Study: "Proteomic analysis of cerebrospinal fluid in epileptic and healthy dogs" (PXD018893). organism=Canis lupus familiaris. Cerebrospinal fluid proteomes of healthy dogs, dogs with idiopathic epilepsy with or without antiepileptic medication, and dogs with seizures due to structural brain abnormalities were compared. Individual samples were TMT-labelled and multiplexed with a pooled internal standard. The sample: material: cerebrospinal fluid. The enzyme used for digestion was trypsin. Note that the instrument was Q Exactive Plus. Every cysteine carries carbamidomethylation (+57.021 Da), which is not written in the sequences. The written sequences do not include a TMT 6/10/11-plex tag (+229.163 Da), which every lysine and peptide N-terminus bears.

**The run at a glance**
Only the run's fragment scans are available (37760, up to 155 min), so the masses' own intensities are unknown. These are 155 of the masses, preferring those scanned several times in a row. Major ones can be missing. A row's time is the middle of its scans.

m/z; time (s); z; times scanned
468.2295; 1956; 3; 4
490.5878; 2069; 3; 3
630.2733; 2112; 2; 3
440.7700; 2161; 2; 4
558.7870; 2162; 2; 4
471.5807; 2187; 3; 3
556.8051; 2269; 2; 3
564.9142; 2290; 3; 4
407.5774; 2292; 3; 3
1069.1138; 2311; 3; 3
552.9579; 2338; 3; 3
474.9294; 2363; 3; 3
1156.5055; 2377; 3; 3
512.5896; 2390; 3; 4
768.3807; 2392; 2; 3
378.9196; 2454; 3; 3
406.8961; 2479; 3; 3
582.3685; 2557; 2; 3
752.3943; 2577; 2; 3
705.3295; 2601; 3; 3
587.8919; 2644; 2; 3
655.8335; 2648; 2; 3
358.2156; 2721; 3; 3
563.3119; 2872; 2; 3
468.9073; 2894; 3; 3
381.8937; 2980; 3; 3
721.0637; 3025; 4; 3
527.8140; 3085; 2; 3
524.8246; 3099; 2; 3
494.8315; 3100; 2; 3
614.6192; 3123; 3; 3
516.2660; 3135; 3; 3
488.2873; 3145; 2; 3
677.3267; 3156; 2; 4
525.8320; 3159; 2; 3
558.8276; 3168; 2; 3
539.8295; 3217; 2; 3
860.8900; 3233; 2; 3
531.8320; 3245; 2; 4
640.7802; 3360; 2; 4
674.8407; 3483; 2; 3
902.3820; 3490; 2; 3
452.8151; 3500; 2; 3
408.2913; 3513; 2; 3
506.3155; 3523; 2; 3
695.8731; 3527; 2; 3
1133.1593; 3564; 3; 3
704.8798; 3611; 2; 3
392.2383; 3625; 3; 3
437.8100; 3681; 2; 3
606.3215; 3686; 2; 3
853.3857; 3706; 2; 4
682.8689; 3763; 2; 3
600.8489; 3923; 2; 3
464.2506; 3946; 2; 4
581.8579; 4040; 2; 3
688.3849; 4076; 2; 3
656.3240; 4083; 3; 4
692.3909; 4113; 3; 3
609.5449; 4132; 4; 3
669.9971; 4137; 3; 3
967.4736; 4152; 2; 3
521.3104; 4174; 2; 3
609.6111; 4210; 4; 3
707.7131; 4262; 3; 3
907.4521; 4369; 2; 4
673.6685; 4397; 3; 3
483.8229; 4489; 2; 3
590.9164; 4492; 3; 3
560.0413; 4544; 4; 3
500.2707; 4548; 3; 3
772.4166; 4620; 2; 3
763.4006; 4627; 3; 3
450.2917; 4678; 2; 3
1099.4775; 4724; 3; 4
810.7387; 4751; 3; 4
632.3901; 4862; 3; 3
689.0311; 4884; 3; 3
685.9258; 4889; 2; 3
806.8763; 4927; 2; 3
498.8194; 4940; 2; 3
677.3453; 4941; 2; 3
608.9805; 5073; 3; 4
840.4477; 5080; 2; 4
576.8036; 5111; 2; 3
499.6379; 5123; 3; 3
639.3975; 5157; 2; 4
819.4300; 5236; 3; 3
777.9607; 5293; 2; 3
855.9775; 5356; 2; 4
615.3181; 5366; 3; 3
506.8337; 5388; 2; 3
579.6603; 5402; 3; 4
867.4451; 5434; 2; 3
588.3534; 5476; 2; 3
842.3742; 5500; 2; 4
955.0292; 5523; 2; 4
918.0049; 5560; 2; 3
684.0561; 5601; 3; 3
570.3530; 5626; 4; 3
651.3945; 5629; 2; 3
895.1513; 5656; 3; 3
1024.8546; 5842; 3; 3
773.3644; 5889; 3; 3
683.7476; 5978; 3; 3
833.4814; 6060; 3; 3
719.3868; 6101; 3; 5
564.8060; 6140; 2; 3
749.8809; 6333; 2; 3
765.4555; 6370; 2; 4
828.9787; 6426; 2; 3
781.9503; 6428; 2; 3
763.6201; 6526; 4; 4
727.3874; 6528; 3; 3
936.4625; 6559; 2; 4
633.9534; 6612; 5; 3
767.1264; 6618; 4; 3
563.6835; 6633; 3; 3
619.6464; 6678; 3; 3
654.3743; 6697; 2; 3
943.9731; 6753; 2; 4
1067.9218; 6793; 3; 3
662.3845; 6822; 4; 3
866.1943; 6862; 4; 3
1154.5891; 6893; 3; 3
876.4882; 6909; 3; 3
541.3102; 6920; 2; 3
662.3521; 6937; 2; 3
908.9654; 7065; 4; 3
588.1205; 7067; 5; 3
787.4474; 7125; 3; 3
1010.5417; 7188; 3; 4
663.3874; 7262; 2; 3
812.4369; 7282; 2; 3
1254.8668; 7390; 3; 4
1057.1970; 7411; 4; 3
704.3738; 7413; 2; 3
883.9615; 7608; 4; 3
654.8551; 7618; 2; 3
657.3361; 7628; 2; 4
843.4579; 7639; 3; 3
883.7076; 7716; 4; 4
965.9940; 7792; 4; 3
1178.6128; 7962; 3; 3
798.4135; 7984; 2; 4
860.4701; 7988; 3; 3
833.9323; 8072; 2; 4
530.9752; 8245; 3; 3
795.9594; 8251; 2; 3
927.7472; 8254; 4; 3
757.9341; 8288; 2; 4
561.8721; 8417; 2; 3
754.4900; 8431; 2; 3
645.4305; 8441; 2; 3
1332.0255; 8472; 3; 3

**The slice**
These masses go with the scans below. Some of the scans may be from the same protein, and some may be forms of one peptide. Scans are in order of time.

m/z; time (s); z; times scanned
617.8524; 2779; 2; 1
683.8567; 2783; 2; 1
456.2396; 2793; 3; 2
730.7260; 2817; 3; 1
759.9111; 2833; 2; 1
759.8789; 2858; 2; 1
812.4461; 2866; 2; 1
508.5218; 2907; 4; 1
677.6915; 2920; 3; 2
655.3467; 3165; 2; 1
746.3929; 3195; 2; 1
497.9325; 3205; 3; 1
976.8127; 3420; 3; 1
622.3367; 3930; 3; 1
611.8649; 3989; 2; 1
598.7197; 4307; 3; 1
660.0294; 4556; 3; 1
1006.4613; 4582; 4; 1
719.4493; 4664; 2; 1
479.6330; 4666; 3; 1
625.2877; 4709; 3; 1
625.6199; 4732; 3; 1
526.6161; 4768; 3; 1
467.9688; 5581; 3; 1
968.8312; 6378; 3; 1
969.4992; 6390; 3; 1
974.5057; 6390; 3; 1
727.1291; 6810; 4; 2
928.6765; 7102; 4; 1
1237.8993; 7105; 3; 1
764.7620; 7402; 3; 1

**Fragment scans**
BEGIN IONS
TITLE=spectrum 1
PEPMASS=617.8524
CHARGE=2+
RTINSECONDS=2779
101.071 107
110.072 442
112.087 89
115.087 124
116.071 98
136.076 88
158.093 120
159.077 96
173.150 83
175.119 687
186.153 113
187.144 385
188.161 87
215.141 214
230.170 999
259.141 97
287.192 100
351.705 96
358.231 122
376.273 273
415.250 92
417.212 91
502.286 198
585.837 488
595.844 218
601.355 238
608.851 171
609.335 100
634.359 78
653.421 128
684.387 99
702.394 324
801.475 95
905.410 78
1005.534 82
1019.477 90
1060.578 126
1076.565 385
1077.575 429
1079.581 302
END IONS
Fragment assignments: 230.170 -> whole tag; 175.119 -> y1+; 702.394 -> b5+; 601.355 -> b4+; 502.286 -> b3+; 608.851 -> precursor-H2O++; 1060.578 -> b9+; 158.093 -> y1-NH3+; 101.071 -> imm Q; 287.192 -> b1+; 609.335 -> precursor-NH3++; 684.387 -> b5-H2O+; 259.141 -> y2-NH3+; 801.475 -> b6+; 415.250 -> b2+; 417.212 -> y4-NH3+; 112.087 -> imm R-NH3; 634.359 -> y6+
Candidate sequences:
#1 GQSVTVTGTR: 0.99

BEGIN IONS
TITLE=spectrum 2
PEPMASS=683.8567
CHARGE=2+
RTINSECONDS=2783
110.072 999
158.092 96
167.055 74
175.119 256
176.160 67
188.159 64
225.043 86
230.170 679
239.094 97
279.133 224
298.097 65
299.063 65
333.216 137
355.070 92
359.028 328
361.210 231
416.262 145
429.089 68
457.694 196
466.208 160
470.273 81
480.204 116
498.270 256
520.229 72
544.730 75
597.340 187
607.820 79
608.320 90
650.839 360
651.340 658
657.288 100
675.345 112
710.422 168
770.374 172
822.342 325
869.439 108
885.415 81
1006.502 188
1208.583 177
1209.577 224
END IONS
Fragment assignments: 110.072 -> imm H; 230.170 -> whole tag; 175.119 -> y1+; 498.270 -> b2+; 361.210 -> b1+; 1006.502 -> y8+; 597.340 -> b3+; 770.374 -> y6+; 710.422 -> b4+; 333.216 -> a1+; 675.345 -> precursor-NH3++; 869.439 -> y7+; 657.288 -> y5+; 158.092 -> y1-NH3+; 470.273 -> a2+; 520.229 -> y4+; 298.097 -> int HC
Candidate sequences:
#1 MHVLHCQGR: 0.99

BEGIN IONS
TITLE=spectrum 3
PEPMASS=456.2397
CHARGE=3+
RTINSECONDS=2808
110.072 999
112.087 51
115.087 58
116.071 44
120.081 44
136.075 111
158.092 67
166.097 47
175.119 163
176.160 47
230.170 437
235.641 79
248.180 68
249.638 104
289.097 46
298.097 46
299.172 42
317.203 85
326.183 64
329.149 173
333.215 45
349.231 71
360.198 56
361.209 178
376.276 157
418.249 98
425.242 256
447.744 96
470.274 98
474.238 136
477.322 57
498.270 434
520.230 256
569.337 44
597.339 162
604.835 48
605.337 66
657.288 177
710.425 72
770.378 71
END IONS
The same neutral mass as scan 2, in a different charge state and at about the same time. The peaks in common include scan 2's b1+, b2+, b3+, b4+, y1+, y4+, y5+ and y6+.
Fragment assignments: 110.072 -> imm H; 230.170 -> whole tag; 498.270 -> b2+; 520.230 -> y4+; 361.209 -> b1+; 657.288 -> y5+; 329.149 -> y5++; 175.119 -> y1+; 597.339 -> b3+; 249.638 -> b2++; 470.274 -> a2+; 710.425 -> b4+; 770.378 -> y6+; 158.092 -> y1-NH3+; 360.198 -> y3+; 112.087 -> imm R-NH3; 298.097 -> int HC; 289.097 -> int CQ; 333.215 -> a1+; 569.337 -> a3+; 299.172 -> b3++
Candidate sequences:
#1 MHVLHCQGR: 0.99

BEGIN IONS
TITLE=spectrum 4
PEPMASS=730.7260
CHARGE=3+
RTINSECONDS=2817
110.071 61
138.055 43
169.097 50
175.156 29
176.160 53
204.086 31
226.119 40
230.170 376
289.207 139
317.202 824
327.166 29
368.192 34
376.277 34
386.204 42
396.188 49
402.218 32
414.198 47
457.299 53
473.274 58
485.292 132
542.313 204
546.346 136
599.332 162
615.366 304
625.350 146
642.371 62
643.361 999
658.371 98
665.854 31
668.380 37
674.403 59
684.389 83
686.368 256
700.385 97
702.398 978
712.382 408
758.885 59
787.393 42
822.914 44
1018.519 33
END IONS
Fragment assignments: 230.170 -> whole tag; 546.346 -> y3+; 674.403 -> y5+; 758.885 -> b12++; 473.274 -> b5++; 822.914 -> b14++; 787.393 -> b13++; 376.277 -> y1+; 402.218 -> b2+; 665.854 -> b10++
Candidate sequences:
#1 GDKGEP(ox)GSAGADGAP(ox)GK: 0.35

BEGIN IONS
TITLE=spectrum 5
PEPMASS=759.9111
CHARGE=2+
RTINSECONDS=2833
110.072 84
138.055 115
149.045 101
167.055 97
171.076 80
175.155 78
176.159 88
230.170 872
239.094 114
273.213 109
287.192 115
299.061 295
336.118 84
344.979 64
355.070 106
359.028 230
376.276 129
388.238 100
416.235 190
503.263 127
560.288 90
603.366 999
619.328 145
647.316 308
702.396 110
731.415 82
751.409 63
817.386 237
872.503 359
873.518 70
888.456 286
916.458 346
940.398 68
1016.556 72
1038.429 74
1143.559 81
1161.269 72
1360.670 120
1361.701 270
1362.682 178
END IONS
Fragment assignments: 603.366 -> y4+; 230.170 -> whole tag; 872.503 -> y7+; 916.458 -> b8+; 647.316 -> b5+; 817.386 -> b7+; 416.235 -> b2+; 619.328 -> a5+; 376.276 -> y1+; 503.263 -> b3+; 287.192 -> b1+; 388.238 -> a2+; 560.288 -> b4+; 1143.559 -> b11+; 171.076 -> int P(ox)G; 1016.556 -> y9+
Candidate sequences:
#1 GESGSP(ox)GVP(ox)GGK: 0.75

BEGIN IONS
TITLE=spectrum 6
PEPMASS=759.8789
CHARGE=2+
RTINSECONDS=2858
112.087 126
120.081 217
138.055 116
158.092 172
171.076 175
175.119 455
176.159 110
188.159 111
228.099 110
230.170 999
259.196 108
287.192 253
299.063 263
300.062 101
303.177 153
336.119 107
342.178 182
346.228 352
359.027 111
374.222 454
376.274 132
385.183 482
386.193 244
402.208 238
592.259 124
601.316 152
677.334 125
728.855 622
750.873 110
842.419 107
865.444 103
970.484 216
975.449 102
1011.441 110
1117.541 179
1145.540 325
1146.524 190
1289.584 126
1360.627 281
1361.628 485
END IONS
Fragment assignments: 230.170 -> whole tag; 385.183 -> y4-NH3+; 175.119 -> y1+; 374.222 -> b2+; 346.228 -> a2+; 1145.540 -> y13+; 287.192 -> b1+; 402.208 -> y4+; 120.081 -> imm F; 970.484 -> b10+; 1117.541 -> b11+; 171.076 -> int P(ox)G; 158.092 -> y1-NH3+; 601.316 -> b5+; 112.087 -> imm R-NH3; 677.334 -> y7+; 750.873 -> precursor-H2O++; 228.099 -> int P(ox)GG; 259.196 -> a1+; 842.419 -> b8+; 975.449 -> y11+
Candidate sequences:
#1 GSP(ox)GGP(ox)GAAGFP(ox)GGR: 0.75

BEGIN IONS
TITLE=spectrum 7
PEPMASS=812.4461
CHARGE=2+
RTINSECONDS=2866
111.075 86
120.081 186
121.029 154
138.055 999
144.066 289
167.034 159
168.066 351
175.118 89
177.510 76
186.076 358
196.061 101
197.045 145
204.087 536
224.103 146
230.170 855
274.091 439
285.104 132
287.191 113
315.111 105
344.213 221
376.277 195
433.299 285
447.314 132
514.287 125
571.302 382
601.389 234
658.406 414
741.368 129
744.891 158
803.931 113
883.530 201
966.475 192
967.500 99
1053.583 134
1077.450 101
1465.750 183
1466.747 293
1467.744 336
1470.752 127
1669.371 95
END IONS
Fragment assignments: 230.170 -> whole tag; 658.406 -> y5+; 571.302 -> b5+; 433.299 -> y2+; 601.389 -> y4+; 344.213 -> b2+; 883.530 -> y7+; 376.277 -> y1+; 966.475 -> b9+; 1053.583 -> y9+; 741.368 -> b7+; 514.287 -> b4+; 287.191 -> b1+; 803.931 -> precursor-NH3++
Candidate sequences:
#1 GGP(ox)GGP(ox)GPQGPAGK: 0.75

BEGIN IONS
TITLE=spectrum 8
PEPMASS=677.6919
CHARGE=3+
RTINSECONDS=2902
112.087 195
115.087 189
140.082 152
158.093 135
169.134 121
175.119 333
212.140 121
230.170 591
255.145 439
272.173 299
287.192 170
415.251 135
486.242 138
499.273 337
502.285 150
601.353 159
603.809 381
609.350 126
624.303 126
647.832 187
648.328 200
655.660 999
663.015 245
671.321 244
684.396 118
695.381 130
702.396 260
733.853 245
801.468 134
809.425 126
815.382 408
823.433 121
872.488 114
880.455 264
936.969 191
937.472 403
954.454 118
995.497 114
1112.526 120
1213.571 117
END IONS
Compared with scan 1, this peptide measures about 796.36 Da heavier. Recurring here: that scan's b1+, b2+, b3+, b4+, b5+, b6+ and y1+.
Fragment assignments: 230.170 -> whole tag; 255.145 -> y2-NH3+; 815.382 -> y7+; 175.119 -> y1+; 272.173 -> y2+; 880.455 -> b15++; 702.396 -> b5+; 112.087 -> imm R-NH3; 287.192 -> b1+; 601.353 -> b4+; 502.285 -> b3+; 486.242 -> y8++; 158.093 -> y1-NH3+; 415.251 -> b2+; 801.468 -> b6+; 823.433 -> b14++; 1112.526 -> y10-NH3+; 954.454 -> y8-NH3+; 684.396 -> b5-H2O+; 1213.571 -> y11-NH3+
Candidate sequences:
#1 GQSVTVTGTRPCTANPR: 0.99

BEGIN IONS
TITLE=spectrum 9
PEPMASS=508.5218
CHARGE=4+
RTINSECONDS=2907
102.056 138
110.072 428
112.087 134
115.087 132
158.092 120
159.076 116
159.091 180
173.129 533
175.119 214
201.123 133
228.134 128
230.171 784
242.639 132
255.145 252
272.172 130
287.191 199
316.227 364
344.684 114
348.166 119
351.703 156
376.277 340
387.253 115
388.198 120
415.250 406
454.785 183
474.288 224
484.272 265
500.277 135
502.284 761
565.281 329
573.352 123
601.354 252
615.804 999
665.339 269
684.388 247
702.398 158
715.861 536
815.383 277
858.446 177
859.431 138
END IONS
The same neutral mass as scan 8, in a different charge state and at about the same time. The peaks in common include that scan's b1+, b2+, b3+, b4+, b5+, y1+, y2+ and y7+.
Fragment assignments: 615.804 -> y11++; 230.171 -> whole tag; 502.284 -> b3+; 715.861 -> y13++; 173.129 -> int VT-CO; 415.250 -> b2+; 565.281 -> y10++; 815.383 -> y7+; 665.339 -> y12++; 484.272 -> b3-H2O+; 255.145 -> y2-NH3+; 601.354 -> b4+; 684.388 -> b5-H2O+; 474.288 -> a3+; 175.119 -> y1+; 287.191 -> b1+; 702.398 -> b5+; 112.087 -> imm R-NH3; 201.123 -> int VT; 272.172 -> y2+; 573.352 -> a4+; 158.092 -> y1-NH3+; 159.076 -> int TG; 387.253 -> a2+
Candidate sequences:
#1 GQSVTVTGTRPCTANPR: 0.99

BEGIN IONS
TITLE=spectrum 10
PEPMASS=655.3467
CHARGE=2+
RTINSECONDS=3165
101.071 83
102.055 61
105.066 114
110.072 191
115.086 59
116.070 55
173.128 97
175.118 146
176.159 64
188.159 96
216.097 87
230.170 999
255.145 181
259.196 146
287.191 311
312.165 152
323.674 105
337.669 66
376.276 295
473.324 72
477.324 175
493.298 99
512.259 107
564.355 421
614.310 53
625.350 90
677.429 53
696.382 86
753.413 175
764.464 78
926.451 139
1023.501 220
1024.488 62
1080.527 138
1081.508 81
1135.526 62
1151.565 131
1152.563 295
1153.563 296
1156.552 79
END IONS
Fragment assignments: 230.170 -> whole tag; 287.191 -> b1+; 1023.501 -> y11+; 255.145 -> y2-NH3+; 753.413 -> b7+; 312.165 -> y3-NH3+; 259.196 -> a1+; 175.118 -> y1+; 926.451 -> y10+; 512.259 -> y11++; 625.350 -> b5+; 696.382 -> b6+; 614.310 -> y6+
Candidate sequences:
#1 GPP(ox)GAAGPMGPR: 0.70

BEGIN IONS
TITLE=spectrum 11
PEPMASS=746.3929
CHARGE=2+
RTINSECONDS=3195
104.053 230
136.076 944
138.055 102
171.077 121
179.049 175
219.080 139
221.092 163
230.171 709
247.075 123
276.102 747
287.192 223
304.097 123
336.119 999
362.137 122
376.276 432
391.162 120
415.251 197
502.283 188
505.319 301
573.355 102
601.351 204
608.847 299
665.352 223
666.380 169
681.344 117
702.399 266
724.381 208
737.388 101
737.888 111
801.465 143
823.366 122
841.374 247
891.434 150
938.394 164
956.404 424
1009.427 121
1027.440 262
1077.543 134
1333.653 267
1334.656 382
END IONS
Relative to scan 1, the neutral mass is about 257.08 Da heavier. Shared peaks include that scan's b1+, b2+, b3+, b4+, b5+ and b6+. Shifted by that mass: scan 1's y6+ to 891.434 (y8+ here).
Fragment assignments: 276.102 -> y2+; 230.171 -> whole tag; 608.847 -> b10++; 702.399 -> b5+; 287.192 -> b1+; 601.351 -> b4+; 415.251 -> b2+; 502.283 -> b3+; 179.049 -> y1+; 891.434 -> y8+; 801.465 -> b6+; 1077.543 -> y10+; 737.888 -> precursor-H2O++ iso1; 573.355 -> a4+; 737.388 -> precursor-H2O++
Candidate sequences:
#1 GQSVTVTGTRPC: 0.99

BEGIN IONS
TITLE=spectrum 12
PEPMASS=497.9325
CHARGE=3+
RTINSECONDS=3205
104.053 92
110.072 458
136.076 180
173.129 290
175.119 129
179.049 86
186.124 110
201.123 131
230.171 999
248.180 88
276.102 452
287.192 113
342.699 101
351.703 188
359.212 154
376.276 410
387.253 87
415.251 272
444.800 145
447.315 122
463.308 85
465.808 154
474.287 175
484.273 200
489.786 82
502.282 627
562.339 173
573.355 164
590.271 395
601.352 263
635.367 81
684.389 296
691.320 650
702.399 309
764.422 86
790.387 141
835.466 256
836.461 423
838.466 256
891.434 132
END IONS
Same neutral mass as scan 11, at another charge and at about the same time. Shared peaks include that scan's b1+, b2+, b3+, b4+, b5+, y1+, y2+ and y8+.
Fragment assignments: 230.171 -> whole tag; 691.320 -> y6+; 502.282 -> b3+; 276.102 -> y2+; 590.271 -> y5+; 702.399 -> b5+; 684.389 -> b5-H2O+; 173.129 -> int VT-CO; 415.251 -> b2+; 601.352 -> b4+; 484.273 -> b3-H2O+; 474.287 -> a3+; 573.355 -> a4+; 790.387 -> y7+; 891.434 -> y8+; 201.123 -> int VT; 287.192 -> b1+; 387.253 -> a2+; 179.049 -> y1+
Candidate sequences:
#1 GQSVTVTGTRPC: 0.99

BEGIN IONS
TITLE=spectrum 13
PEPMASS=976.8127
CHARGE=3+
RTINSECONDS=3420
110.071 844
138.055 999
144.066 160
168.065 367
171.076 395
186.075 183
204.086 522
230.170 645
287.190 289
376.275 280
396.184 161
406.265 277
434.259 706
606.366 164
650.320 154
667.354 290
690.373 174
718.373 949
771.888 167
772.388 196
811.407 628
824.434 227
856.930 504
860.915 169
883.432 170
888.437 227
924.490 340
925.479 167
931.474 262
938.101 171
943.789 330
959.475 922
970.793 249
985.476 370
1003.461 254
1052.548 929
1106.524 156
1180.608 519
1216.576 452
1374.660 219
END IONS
Fragment assignments: 718.373 -> b5+; 1052.548 -> y12+; 959.475 -> b8+; 110.071 -> imm H; 434.259 -> b2+; 230.170 -> whole tag; 811.407 -> y9+; 1180.608 -> y13+; 856.930 -> y19++; 1216.576 -> b11+; 171.076 -> int P(ox)G; 985.476 -> y22++; 924.490 -> y10+; 667.354 -> y7+; 287.190 -> b1+; 406.265 -> a2+; 970.793 -> precursor-H2O+++; 888.437 -> b7+; 772.388 -> y17++ iso1; 690.373 -> a5+; 771.888 -> y17++; 650.320 -> y7-NH3+
Candidate sequences:
#1 GFP(ox)GNP(ox)GAP(ox)GSP(ox)GPAGHQGAIGSP(ox)GPAGPR: 0.35

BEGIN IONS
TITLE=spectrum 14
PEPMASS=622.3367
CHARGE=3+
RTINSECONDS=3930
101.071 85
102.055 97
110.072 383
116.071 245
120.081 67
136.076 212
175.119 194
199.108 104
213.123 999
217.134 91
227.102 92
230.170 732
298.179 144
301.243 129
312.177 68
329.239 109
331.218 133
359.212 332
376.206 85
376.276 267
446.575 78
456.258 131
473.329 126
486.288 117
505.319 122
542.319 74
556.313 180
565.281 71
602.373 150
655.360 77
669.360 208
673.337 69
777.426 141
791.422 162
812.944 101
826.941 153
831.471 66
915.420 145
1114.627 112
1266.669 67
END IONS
Fragment assignments: 213.123 -> y2+; 230.170 -> whole tag; 110.072 -> imm H; 359.212 -> b1+; 116.071 -> y1+; 669.360 -> b10++; 556.313 -> b8++; 791.422 -> b12++; 826.941 -> b13++; 331.218 -> a1+; 199.108 -> int PE-CO; 102.055 -> imm E; 227.102 -> int PE; 120.081 -> imm F
Candidate sequences:
#1 EPPPRPAHPEPFAPP: 0.99

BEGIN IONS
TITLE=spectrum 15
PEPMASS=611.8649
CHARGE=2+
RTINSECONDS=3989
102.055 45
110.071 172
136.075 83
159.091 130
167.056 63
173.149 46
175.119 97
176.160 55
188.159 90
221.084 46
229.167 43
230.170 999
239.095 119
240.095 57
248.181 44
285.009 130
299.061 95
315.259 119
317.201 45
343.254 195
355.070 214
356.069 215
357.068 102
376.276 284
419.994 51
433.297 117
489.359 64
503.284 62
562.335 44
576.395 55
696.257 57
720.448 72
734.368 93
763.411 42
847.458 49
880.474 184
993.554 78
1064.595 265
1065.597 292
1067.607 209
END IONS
Fragment assignments: 230.170 -> whole tag; 376.276 -> y1+; 343.254 -> b1+; 880.474 -> y6+; 315.259 -> a1+; 734.368 -> b5+; 720.448 -> y5+; 489.359 -> y2+; 503.284 -> b2+; 576.395 -> y3+; 847.458 -> b6+
Candidate sequences:
#1 LCGSSLK: 0.98

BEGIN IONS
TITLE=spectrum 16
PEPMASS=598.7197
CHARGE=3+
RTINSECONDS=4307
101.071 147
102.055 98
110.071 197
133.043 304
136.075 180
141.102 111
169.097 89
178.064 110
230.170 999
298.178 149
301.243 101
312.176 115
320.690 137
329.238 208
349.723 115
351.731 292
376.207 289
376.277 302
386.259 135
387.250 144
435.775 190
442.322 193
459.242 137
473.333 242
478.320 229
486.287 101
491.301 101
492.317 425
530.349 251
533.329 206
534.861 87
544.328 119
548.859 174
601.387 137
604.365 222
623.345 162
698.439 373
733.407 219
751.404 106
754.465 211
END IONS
Fragment assignments: 230.170 -> whole tag; 492.317 -> b5++; 698.439 -> y5+; 376.277 -> y1+; 351.731 -> b2++; 530.349 -> y3+; 473.333 -> y2+; 604.365 -> y10++; 435.775 -> b4++; 548.859 -> b6++; 387.250 -> b3++; 601.387 -> y4+; 349.723 -> y5++
Candidate sequences:
#1 KDAPLIPAGPK: 0.99

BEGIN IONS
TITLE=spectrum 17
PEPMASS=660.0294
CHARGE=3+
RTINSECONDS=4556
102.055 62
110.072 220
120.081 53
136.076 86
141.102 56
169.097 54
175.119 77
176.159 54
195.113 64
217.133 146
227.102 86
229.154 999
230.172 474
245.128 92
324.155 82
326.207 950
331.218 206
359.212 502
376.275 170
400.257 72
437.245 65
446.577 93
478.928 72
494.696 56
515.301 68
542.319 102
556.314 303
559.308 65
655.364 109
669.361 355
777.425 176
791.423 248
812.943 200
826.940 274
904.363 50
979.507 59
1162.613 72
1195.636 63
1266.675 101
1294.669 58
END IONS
Against scan 14, this peptide measures about 113.08 Da heavier. Recurring here: scan 14's b1+, b8++, b10++, b12++ and b13++. Moved by the same mass: scan 14's y1+ to 229.154 (y2+ here), y2+ to 326.207 (y3+ here).
Fragment assignments: 229.154 -> y2+; 326.207 -> y3+; 359.212 -> b1+; 230.172 -> whole tag; 669.361 -> b10++; 556.314 -> b8++; 826.940 -> b13++; 791.423 -> b12++; 110.072 -> imm H; 331.218 -> a1+; 217.133 -> int PF-CO; 245.128 -> int PF; 227.102 -> int PE; 324.155 -> int PEP; 559.308 -> int PRPAH; 195.113 -> int PP; 102.055 -> imm E; 141.102 -> int PA-CO; 169.097 -> int PA; 120.081 -> imm F
Candidate sequences:
#1 EPPPRPAHPEPFAPPL: 0.90

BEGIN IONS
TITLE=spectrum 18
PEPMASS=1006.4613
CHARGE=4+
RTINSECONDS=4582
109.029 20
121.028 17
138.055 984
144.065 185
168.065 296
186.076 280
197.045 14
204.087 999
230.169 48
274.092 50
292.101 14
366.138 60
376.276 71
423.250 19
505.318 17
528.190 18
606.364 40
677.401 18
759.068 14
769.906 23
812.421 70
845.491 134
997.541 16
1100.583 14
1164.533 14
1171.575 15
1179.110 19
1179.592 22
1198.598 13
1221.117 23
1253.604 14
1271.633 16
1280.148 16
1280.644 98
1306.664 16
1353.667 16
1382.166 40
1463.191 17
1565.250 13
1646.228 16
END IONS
Fragment assignments: 204.087 -> oxonium HexNAc; 138.055 -> oxonium HexNAc fragment; 168.065 -> oxonium HexNAc-2H2O; 186.076 -> oxonium HexNAc-H2O; 144.065 -> oxonium HexNAc fragment; 845.491 -> y6+; 1280.644 -> Y1++; 376.276 -> y1+; 366.138 -> oxonium HexHexNAc; 230.169 -> whole tag; 606.364 -> y3+; 1179.110 -> Y0++; 423.250 -> y6++; 677.401 -> y4+; 528.190 -> oxonium Hex2HexNAc; 505.318 -> y2+
Candidate sequences:
#1 NYTLAGSDSCTLPAATEK carrying about 1664 Da of N-glycan of unsettled composition, taking the precursor as the M+2 isotope peak: 0.90

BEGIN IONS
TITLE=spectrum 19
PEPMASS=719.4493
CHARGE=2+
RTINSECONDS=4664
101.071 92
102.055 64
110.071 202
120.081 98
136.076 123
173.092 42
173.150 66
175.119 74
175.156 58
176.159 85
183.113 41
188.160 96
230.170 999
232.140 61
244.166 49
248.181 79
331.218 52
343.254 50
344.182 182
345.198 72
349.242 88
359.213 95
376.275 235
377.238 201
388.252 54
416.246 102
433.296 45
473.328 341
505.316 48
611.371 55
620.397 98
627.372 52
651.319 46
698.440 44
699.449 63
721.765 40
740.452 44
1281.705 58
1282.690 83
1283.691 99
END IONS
Fragment assignments: 230.170 -> whole tag; 473.328 -> y2+; 376.275 -> y1+; 345.198 -> b1+; 699.449 -> y5+ iso1; 698.440 -> y5+
Candidate sequences:
#1 DAPLIPAGPK at M+1: 0.75

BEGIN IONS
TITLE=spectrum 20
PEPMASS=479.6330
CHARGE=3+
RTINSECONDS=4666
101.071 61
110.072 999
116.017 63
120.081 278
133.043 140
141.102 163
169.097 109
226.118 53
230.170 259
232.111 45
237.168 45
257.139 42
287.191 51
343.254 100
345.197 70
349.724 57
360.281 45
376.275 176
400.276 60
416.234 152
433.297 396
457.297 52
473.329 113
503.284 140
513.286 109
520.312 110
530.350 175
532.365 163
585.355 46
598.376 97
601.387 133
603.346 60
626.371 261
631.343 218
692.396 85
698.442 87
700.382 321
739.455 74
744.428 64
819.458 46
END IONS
Relative to scan 16, this peptide measures about 357.26 Da lighter. Shared peaks include scan 16's y1+, y2+, y3+, y4+, y5+ and y5++.
Fragment assignments: 626.371 -> b4+; 230.170 -> whole tag; 376.275 -> y1+; 530.350 -> y3+; 416.234 -> b2+; 601.387 -> y4+; 473.329 -> y2+; 513.286 -> b3+; 598.376 -> a4+; 698.442 -> y5+; 739.455 -> b5+; 345.197 -> b1+; 349.724 -> y5++; 226.118 -> int PAG; 237.168 -> y2++
Candidate sequences:
#1 DAPLIPAGPK: 0.99
Likely interfering peptide: LCQLCVGK, 3+, precursor 479.28. Ions: 433.297 -> y2+; 503.284 -> b2+; 532.365 -> y3+; 631.343 -> b3+; 692.396 -> y4+; 744.428 -> b4+

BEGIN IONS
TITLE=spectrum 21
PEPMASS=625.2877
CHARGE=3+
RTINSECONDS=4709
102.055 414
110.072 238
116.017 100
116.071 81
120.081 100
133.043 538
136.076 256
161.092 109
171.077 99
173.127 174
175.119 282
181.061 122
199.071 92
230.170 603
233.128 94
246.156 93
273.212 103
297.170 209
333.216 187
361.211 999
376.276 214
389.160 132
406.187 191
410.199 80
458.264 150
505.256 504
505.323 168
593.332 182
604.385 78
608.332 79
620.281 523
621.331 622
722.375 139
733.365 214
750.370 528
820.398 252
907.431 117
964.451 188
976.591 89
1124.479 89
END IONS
Fragment assignments: 361.211 -> b1+; 621.331 -> b3+; 230.170 -> whole tag; 133.043 -> imm C(cam); 750.370 -> b4+; 620.281 -> y5+; 505.256 -> y4+; 102.055 -> imm E; 175.119 -> y1+; 136.076 -> imm Y; 820.398 -> y7+; 733.365 -> y6+; 406.187 -> y3+; 964.451 -> y9+; 333.216 -> a1+; 593.332 -> a3+; 458.264 -> b2+; 722.375 -> a4+; 389.160 -> y3-NH3+; 907.431 -> y8+; 246.156 -> y2+; 1124.479 -> y10+
Candidate sequences:
#1 MPYECGSSLDVCAR: 0.99

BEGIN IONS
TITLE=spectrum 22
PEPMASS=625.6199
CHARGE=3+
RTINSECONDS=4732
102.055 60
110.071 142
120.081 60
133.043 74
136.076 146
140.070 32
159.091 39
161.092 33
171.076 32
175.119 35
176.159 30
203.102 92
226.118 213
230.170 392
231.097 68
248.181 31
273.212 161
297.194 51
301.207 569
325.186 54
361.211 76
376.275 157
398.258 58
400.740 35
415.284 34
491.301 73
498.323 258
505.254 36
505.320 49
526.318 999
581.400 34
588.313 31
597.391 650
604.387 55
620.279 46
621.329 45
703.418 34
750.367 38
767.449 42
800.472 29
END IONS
Fragment assignments: 230.170 -> whole tag; 136.076 -> imm Y; 361.211 -> b1+; 133.043 -> imm C(cam); 102.055 -> imm E; 620.279 -> y5+; 621.329 -> b3+; 750.367 -> b4+; 505.254 -> y4+; 175.119 -> y1+
Candidate sequences:
#1 MPYECGSSLDVCAR at M+1: 0.80

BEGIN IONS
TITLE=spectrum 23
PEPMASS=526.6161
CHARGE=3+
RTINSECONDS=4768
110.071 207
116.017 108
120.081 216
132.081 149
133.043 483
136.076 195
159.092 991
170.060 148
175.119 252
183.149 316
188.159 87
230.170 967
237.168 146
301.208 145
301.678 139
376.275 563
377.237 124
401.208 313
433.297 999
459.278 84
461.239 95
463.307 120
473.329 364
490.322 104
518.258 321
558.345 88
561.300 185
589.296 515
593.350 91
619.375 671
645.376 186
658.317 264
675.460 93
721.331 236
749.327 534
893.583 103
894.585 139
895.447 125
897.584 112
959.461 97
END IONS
Fragment assignments: 433.297 -> y2+; 159.092 -> imm W; 230.170 -> whole tag; 619.375 -> y3+; 376.275 -> y1+; 749.327 -> b5+; 589.296 -> b4+; 133.043 -> imm C(cam); 518.258 -> b3+; 721.331 -> a5+; 561.300 -> a4+; 301.208 -> b1+; 301.678 -> y3-NH3++; 959.461 -> b7+; 461.239 -> b2+
Candidate sequences:
#1 ACGACPLWGK: 0.99

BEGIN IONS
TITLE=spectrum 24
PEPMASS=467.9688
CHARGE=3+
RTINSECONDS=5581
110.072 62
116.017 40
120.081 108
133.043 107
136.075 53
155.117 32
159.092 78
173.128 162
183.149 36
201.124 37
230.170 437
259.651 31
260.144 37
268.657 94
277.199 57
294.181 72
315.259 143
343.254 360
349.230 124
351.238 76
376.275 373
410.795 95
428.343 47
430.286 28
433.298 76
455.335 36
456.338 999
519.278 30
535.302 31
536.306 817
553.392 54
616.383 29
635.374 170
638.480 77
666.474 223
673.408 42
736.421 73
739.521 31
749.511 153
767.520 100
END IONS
Fragment assignments: 456.338 -> b2+; 536.306 -> y2+; 230.170 -> whole tag; 376.275 -> y1+; 343.254 -> b1+; 666.474 -> b4+; 635.374 -> y3+; 173.128 -> int TV-CO; 749.511 -> b5-H2O+; 315.259 -> a1+; 133.043 -> imm C(cam); 767.520 -> b5+; 268.657 -> y2++; 638.480 -> a4+; 736.421 -> y4+; 553.392 -> b3+; 428.343 -> a2+; 260.144 -> y2-NH3++; 201.124 -> int TV; 519.278 -> y2-NH3+
Candidate sequences:
#1 ILPLTVCK: 0.99

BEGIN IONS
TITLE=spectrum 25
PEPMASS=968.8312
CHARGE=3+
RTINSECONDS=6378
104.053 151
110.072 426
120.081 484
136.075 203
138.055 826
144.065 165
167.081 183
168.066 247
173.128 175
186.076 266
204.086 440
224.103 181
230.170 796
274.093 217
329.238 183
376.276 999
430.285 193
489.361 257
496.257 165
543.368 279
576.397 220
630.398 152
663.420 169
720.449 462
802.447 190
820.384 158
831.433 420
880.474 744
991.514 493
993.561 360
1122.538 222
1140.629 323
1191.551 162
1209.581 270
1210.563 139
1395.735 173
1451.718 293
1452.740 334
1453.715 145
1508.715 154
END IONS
Fragment assignments: 376.276 -> y1+; 230.170 -> whole tag; 880.474 -> y6+; 991.514 -> b8+; 120.081 -> imm F; 720.449 -> y5+; 993.561 -> y7+; 1140.629 -> y8+; 1451.718 -> b12+; 543.368 -> b3+; 1209.581 -> b10+; 489.361 -> y2+; 1122.538 -> b9+; 576.397 -> y3+; 430.285 -> b2+; 329.238 -> b1+; 1395.735 -> y11+; 663.420 -> y4+; 1191.551 -> b10-H2O+; 1508.715 -> b13+; 630.398 -> b4+; 104.053 -> imm M
Candidate sequences:
#1 VTISCSGGMSLEGPSAFLCGSSLK at M+1: 0.99

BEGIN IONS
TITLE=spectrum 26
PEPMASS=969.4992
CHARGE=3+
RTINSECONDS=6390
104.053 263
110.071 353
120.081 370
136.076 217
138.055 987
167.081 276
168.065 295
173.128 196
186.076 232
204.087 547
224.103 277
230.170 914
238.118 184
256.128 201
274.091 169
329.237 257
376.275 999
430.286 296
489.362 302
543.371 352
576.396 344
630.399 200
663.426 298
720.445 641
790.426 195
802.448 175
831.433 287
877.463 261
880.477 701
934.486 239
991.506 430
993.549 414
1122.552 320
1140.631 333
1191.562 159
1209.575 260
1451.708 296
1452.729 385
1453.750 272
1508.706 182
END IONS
Fragment assignments: 376.275 -> y1+; 230.170 -> whole tag; 880.477 -> y6+; 720.445 -> y5+; 991.506 -> b8+; 993.549 -> y7+; 120.081 -> imm F; 543.371 -> b3+; 576.396 -> y3+; 1140.631 -> y8+; 1122.552 -> b9+; 489.362 -> y2+; 663.426 -> y4+; 430.286 -> b2+; 1451.708 -> b12+; 104.053 -> imm M; 877.463 -> b6+; 1209.575 -> b10+; 329.237 -> b1+; 934.486 -> b7+; 256.128 -> int PSA; 630.399 -> b4+; 790.426 -> b5+; 238.118 -> int PSA-H2O; 1508.706 -> b13+; 1191.562 -> b10-H2O+
Candidate sequences:
#1 VTISCSGGMSLEGPSAFLCGSSLK at M+3: 0.99

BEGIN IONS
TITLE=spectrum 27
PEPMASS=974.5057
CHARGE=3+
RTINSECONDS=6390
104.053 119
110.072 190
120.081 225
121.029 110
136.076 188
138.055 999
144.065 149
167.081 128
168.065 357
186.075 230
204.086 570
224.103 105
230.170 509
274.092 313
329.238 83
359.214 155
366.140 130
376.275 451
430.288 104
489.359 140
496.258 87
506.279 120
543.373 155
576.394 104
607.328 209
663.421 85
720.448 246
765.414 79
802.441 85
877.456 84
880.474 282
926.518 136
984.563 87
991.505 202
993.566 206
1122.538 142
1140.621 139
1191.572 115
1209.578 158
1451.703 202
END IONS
Fragment assignments: 230.170 -> whole tag; 376.275 -> y1+; 880.474 -> y6+; 720.448 -> y5+; 120.081 -> imm F; 993.566 -> y7+; 1451.703 -> b12+; 991.505 -> b8+; 1209.578 -> b10+; 543.373 -> b3+; 1122.538 -> b9+; 489.359 -> y2+; 1140.621 -> y8+; 104.053 -> imm M; 1191.572 -> b10-H2O+; 576.394 -> y3+; 430.288 -> b2+; 663.421 -> y4+; 877.456 -> b6+; 329.238 -> b1+
Candidate sequences:
#1 VTISCSGGMSLEGP(ox)SAFLCGSSLK at M+2: 0.90

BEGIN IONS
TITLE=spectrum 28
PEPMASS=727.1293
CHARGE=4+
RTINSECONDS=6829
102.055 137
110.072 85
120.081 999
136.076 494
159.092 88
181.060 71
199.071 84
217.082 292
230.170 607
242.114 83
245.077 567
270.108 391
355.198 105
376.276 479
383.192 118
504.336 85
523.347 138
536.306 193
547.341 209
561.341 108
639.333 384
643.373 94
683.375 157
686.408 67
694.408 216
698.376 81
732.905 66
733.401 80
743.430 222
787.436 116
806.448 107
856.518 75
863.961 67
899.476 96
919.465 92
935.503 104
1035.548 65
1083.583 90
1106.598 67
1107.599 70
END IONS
Fragment assignments: 120.081 -> imm F; 230.170 -> whole tag; 376.276 -> y1+; 102.055 -> imm E; 242.114 -> int GPS; 698.376 -> y11++
Candidate sequences:
#1 VTISCSGGMSLEGPSAFLCGSSLK at M+2: 0.50

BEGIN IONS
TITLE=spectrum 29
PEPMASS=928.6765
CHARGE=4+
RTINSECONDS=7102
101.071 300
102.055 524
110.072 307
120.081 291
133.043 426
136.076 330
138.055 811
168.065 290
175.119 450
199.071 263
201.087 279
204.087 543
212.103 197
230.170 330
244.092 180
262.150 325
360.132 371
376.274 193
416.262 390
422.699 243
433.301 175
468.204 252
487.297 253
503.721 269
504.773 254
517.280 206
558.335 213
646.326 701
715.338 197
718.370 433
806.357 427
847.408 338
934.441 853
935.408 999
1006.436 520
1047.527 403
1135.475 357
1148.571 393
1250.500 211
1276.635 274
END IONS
Fragment assignments: 935.408 -> b6+; 934.441 -> y9+; 646.326 -> b4+; 102.055 -> imm E; 1006.436 -> b7+; 175.119 -> y1+; 718.370 -> y7+; 806.357 -> b5+; 133.043 -> imm C(cam); 1047.527 -> y10+; 1148.571 -> y11+; 416.262 -> y4+; 360.132 -> int CAQ; 1135.475 -> b8+; 847.408 -> y8+; 230.170 -> whole tag; 101.071 -> imm Q; 201.087 -> int EA; 1276.635 -> y12+; 487.297 -> y5+; 558.335 -> y6+; 1250.500 -> b9+; 517.280 -> b3+; 244.092 -> int DGA
Candidate sequences:
#1 EASECEAEDGGSAVCAQVDGALQTLSECAAGALR: 0.99

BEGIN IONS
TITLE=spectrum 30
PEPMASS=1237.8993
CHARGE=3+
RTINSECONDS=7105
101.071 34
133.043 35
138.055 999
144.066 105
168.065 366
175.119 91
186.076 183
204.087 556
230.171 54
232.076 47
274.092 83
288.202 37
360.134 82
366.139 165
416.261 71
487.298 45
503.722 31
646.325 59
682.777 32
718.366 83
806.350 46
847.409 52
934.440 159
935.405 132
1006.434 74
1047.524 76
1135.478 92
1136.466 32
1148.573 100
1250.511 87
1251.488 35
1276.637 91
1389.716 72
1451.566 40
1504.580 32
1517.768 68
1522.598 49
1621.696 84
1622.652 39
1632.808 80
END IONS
The same neutral mass as scan 29, at another charge and at about the same time. Recurring here: that scan's y4+, y5+, y7+, y8+, y9+, y10+, y11+ and y12+.
Fragment assignments: 934.440 -> y9+; 935.405 -> b6+; 1148.573 -> y11+; 1135.478 -> b8+; 1276.637 -> y12+; 175.119 -> y1+; 1250.511 -> b9+; 1621.696 -> b14+; 718.366 -> y7+; 360.134 -> int CAQ; 1632.808 -> y16+; 1047.524 -> y10+; 1006.434 -> b7+; 1389.716 -> y13+; 416.261 -> y4+; 1517.768 -> y15+; 646.325 -> b4+; 230.171 -> whole tag; 847.409 -> y8+; 806.350 -> b5+; 487.298 -> y5+; 1451.566 -> b12+; 288.202 -> y2+; 133.043 -> imm C(cam); 101.071 -> imm Q
Candidate sequences:
#1 EASECEAEDGGSAVCAQVDGALQTLSECAAGALR: 0.99

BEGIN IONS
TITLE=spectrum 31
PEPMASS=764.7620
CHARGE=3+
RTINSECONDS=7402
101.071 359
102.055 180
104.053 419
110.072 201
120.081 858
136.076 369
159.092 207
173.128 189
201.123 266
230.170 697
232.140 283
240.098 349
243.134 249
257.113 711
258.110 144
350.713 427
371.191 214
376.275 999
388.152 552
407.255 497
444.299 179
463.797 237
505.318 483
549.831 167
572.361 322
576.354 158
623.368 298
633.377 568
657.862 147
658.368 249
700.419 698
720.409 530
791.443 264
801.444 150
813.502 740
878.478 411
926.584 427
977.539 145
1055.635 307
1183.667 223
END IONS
Fragment assignments: none
Candidate sequences: no reliable match

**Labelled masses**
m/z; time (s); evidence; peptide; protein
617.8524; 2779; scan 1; GQSVTVTGTR; Complement component C7 (A0A8I3MQ72)
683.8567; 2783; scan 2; MHVLHCQGR; Complement component C7 (A0A8I3MQ72)
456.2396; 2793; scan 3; MHVLHCQGR; Complement component C7 (A0A8I3MQ72)
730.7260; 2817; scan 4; GDKGEP(ox)GSAGADGAP(ox)GK (only a guess); COL3A1, if the peptide is right
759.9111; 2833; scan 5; GESGSP(ox)GVP(ox)GGK (uncertain); COL3A1, if the peptide is right
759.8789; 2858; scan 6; GSP(ox)GGP(ox)GAAGFP(ox)GGR (uncertain); COL3A1, if the peptide is right
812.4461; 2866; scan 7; GGP(ox)GGP(ox)GPQGPAGK (uncertain); COL3A1, if the peptide is right
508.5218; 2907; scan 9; GQSVTVTGTRPCTANPR; Complement component C7 (A0A8I3MQ72)
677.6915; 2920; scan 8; GQSVTVTGTRPCTANPR; Complement component C7 (A0A8I3MQ72)
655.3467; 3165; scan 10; GPP(ox)GAAGPMGPR (uncertain); COL3A1, if the peptide is right
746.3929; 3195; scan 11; GQSVTVTGTRPC; Complement component C7 (A0A8I3MQ72)
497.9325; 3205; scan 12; GQSVTVTGTRPC; Complement component C7 (A0A8I3MQ72)
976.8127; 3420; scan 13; GFP(ox)GNP(ox)GAP(ox)GSP(ox)GPAGHQGAIGSP(ox)GPAGPR (only a guess); COL3A1, if the peptide is right
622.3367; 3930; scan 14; EPPPRPAHPEPFAPP; Complement component C7 (A0A8I3MQ72)
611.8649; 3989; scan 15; LCGSSLK; Complement component C7 (A0A8I3MQ72)
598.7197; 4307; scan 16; KDAPLIPAGPK; Complement component C7 (A0A8I3MQ72)
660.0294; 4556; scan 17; EPPPRPAHPEPFAPPL; Complement component C7 (A0A8I3MQ72)
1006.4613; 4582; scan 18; NYTLAGSDSCTLPAATEK, glycosylated (about 1664 Da of glycan, composition uncertain), taking the precursor as the M+2 isotope peak; Complement component C7 (A0A8I3MQ72)
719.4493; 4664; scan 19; DAPLIPAGPK at M+1 (uncertain); Complement component C7 (A0A8I3MQ72), if the peptide is right
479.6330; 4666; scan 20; DAPLIPAGPK; Complement component C7 (A0A8I3MQ72)
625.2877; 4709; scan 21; MPYECGSSLDVCAR; Complement component C7 (A0A8I3MQ72)
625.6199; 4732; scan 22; MPYECGSSLDVCAR at M+1 (uncertain); Complement component C7 (A0A8I3MQ72), if the peptide is right
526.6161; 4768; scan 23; ACGACPLWGK; Complement component C7 (A0A8I3MQ72)
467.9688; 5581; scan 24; ILPLTVCK; Complement component C7 (A0A8I3MQ72)
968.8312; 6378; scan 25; VTISCSGGMSLEGPSAFLCGSSLK at M+1; Complement component C7 (A0A8I3MQ72)
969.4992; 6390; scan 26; VTISCSGGMSLEGPSAFLCGSSLK at M+3; Complement component C7 (A0A8I3MQ72)
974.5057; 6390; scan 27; VTISCSGGMSLEGP(ox)SAFLCGSSLK at M+2; Complement component C7 (A0A8I3MQ72)
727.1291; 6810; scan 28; VTISCSGGMSLEGPSAFLCGSSLK at M+2 (uncertain); Complement component C7 (A0A8I3MQ72), if the peptide is right
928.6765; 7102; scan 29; EASECEAEDGGSAVCAQVDGALQTLSECAAGALR; Complement component C7 (A0A8I3MQ72)
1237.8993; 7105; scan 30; EASECEAEDGGSAVCAQVDGALQTLSECAAGALR; Complement component C7 (A0A8I3MQ72)
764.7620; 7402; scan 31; no label; -

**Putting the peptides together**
- Scans 1, 2, 3, 8, 9, 11, 12, 14, 15, 16, 17, 18, 20, 21, 23, 24, 25, 26, 27, 29 and 30: 15 peptides of Complement component C7 (C7, A0A8I3MQ72). These scans cover residues 656-679, 692-702, 718-731, 738-782, 794-827 and 830-862 of its 863 residues. Scans 19, 22 and 28 may belong here too.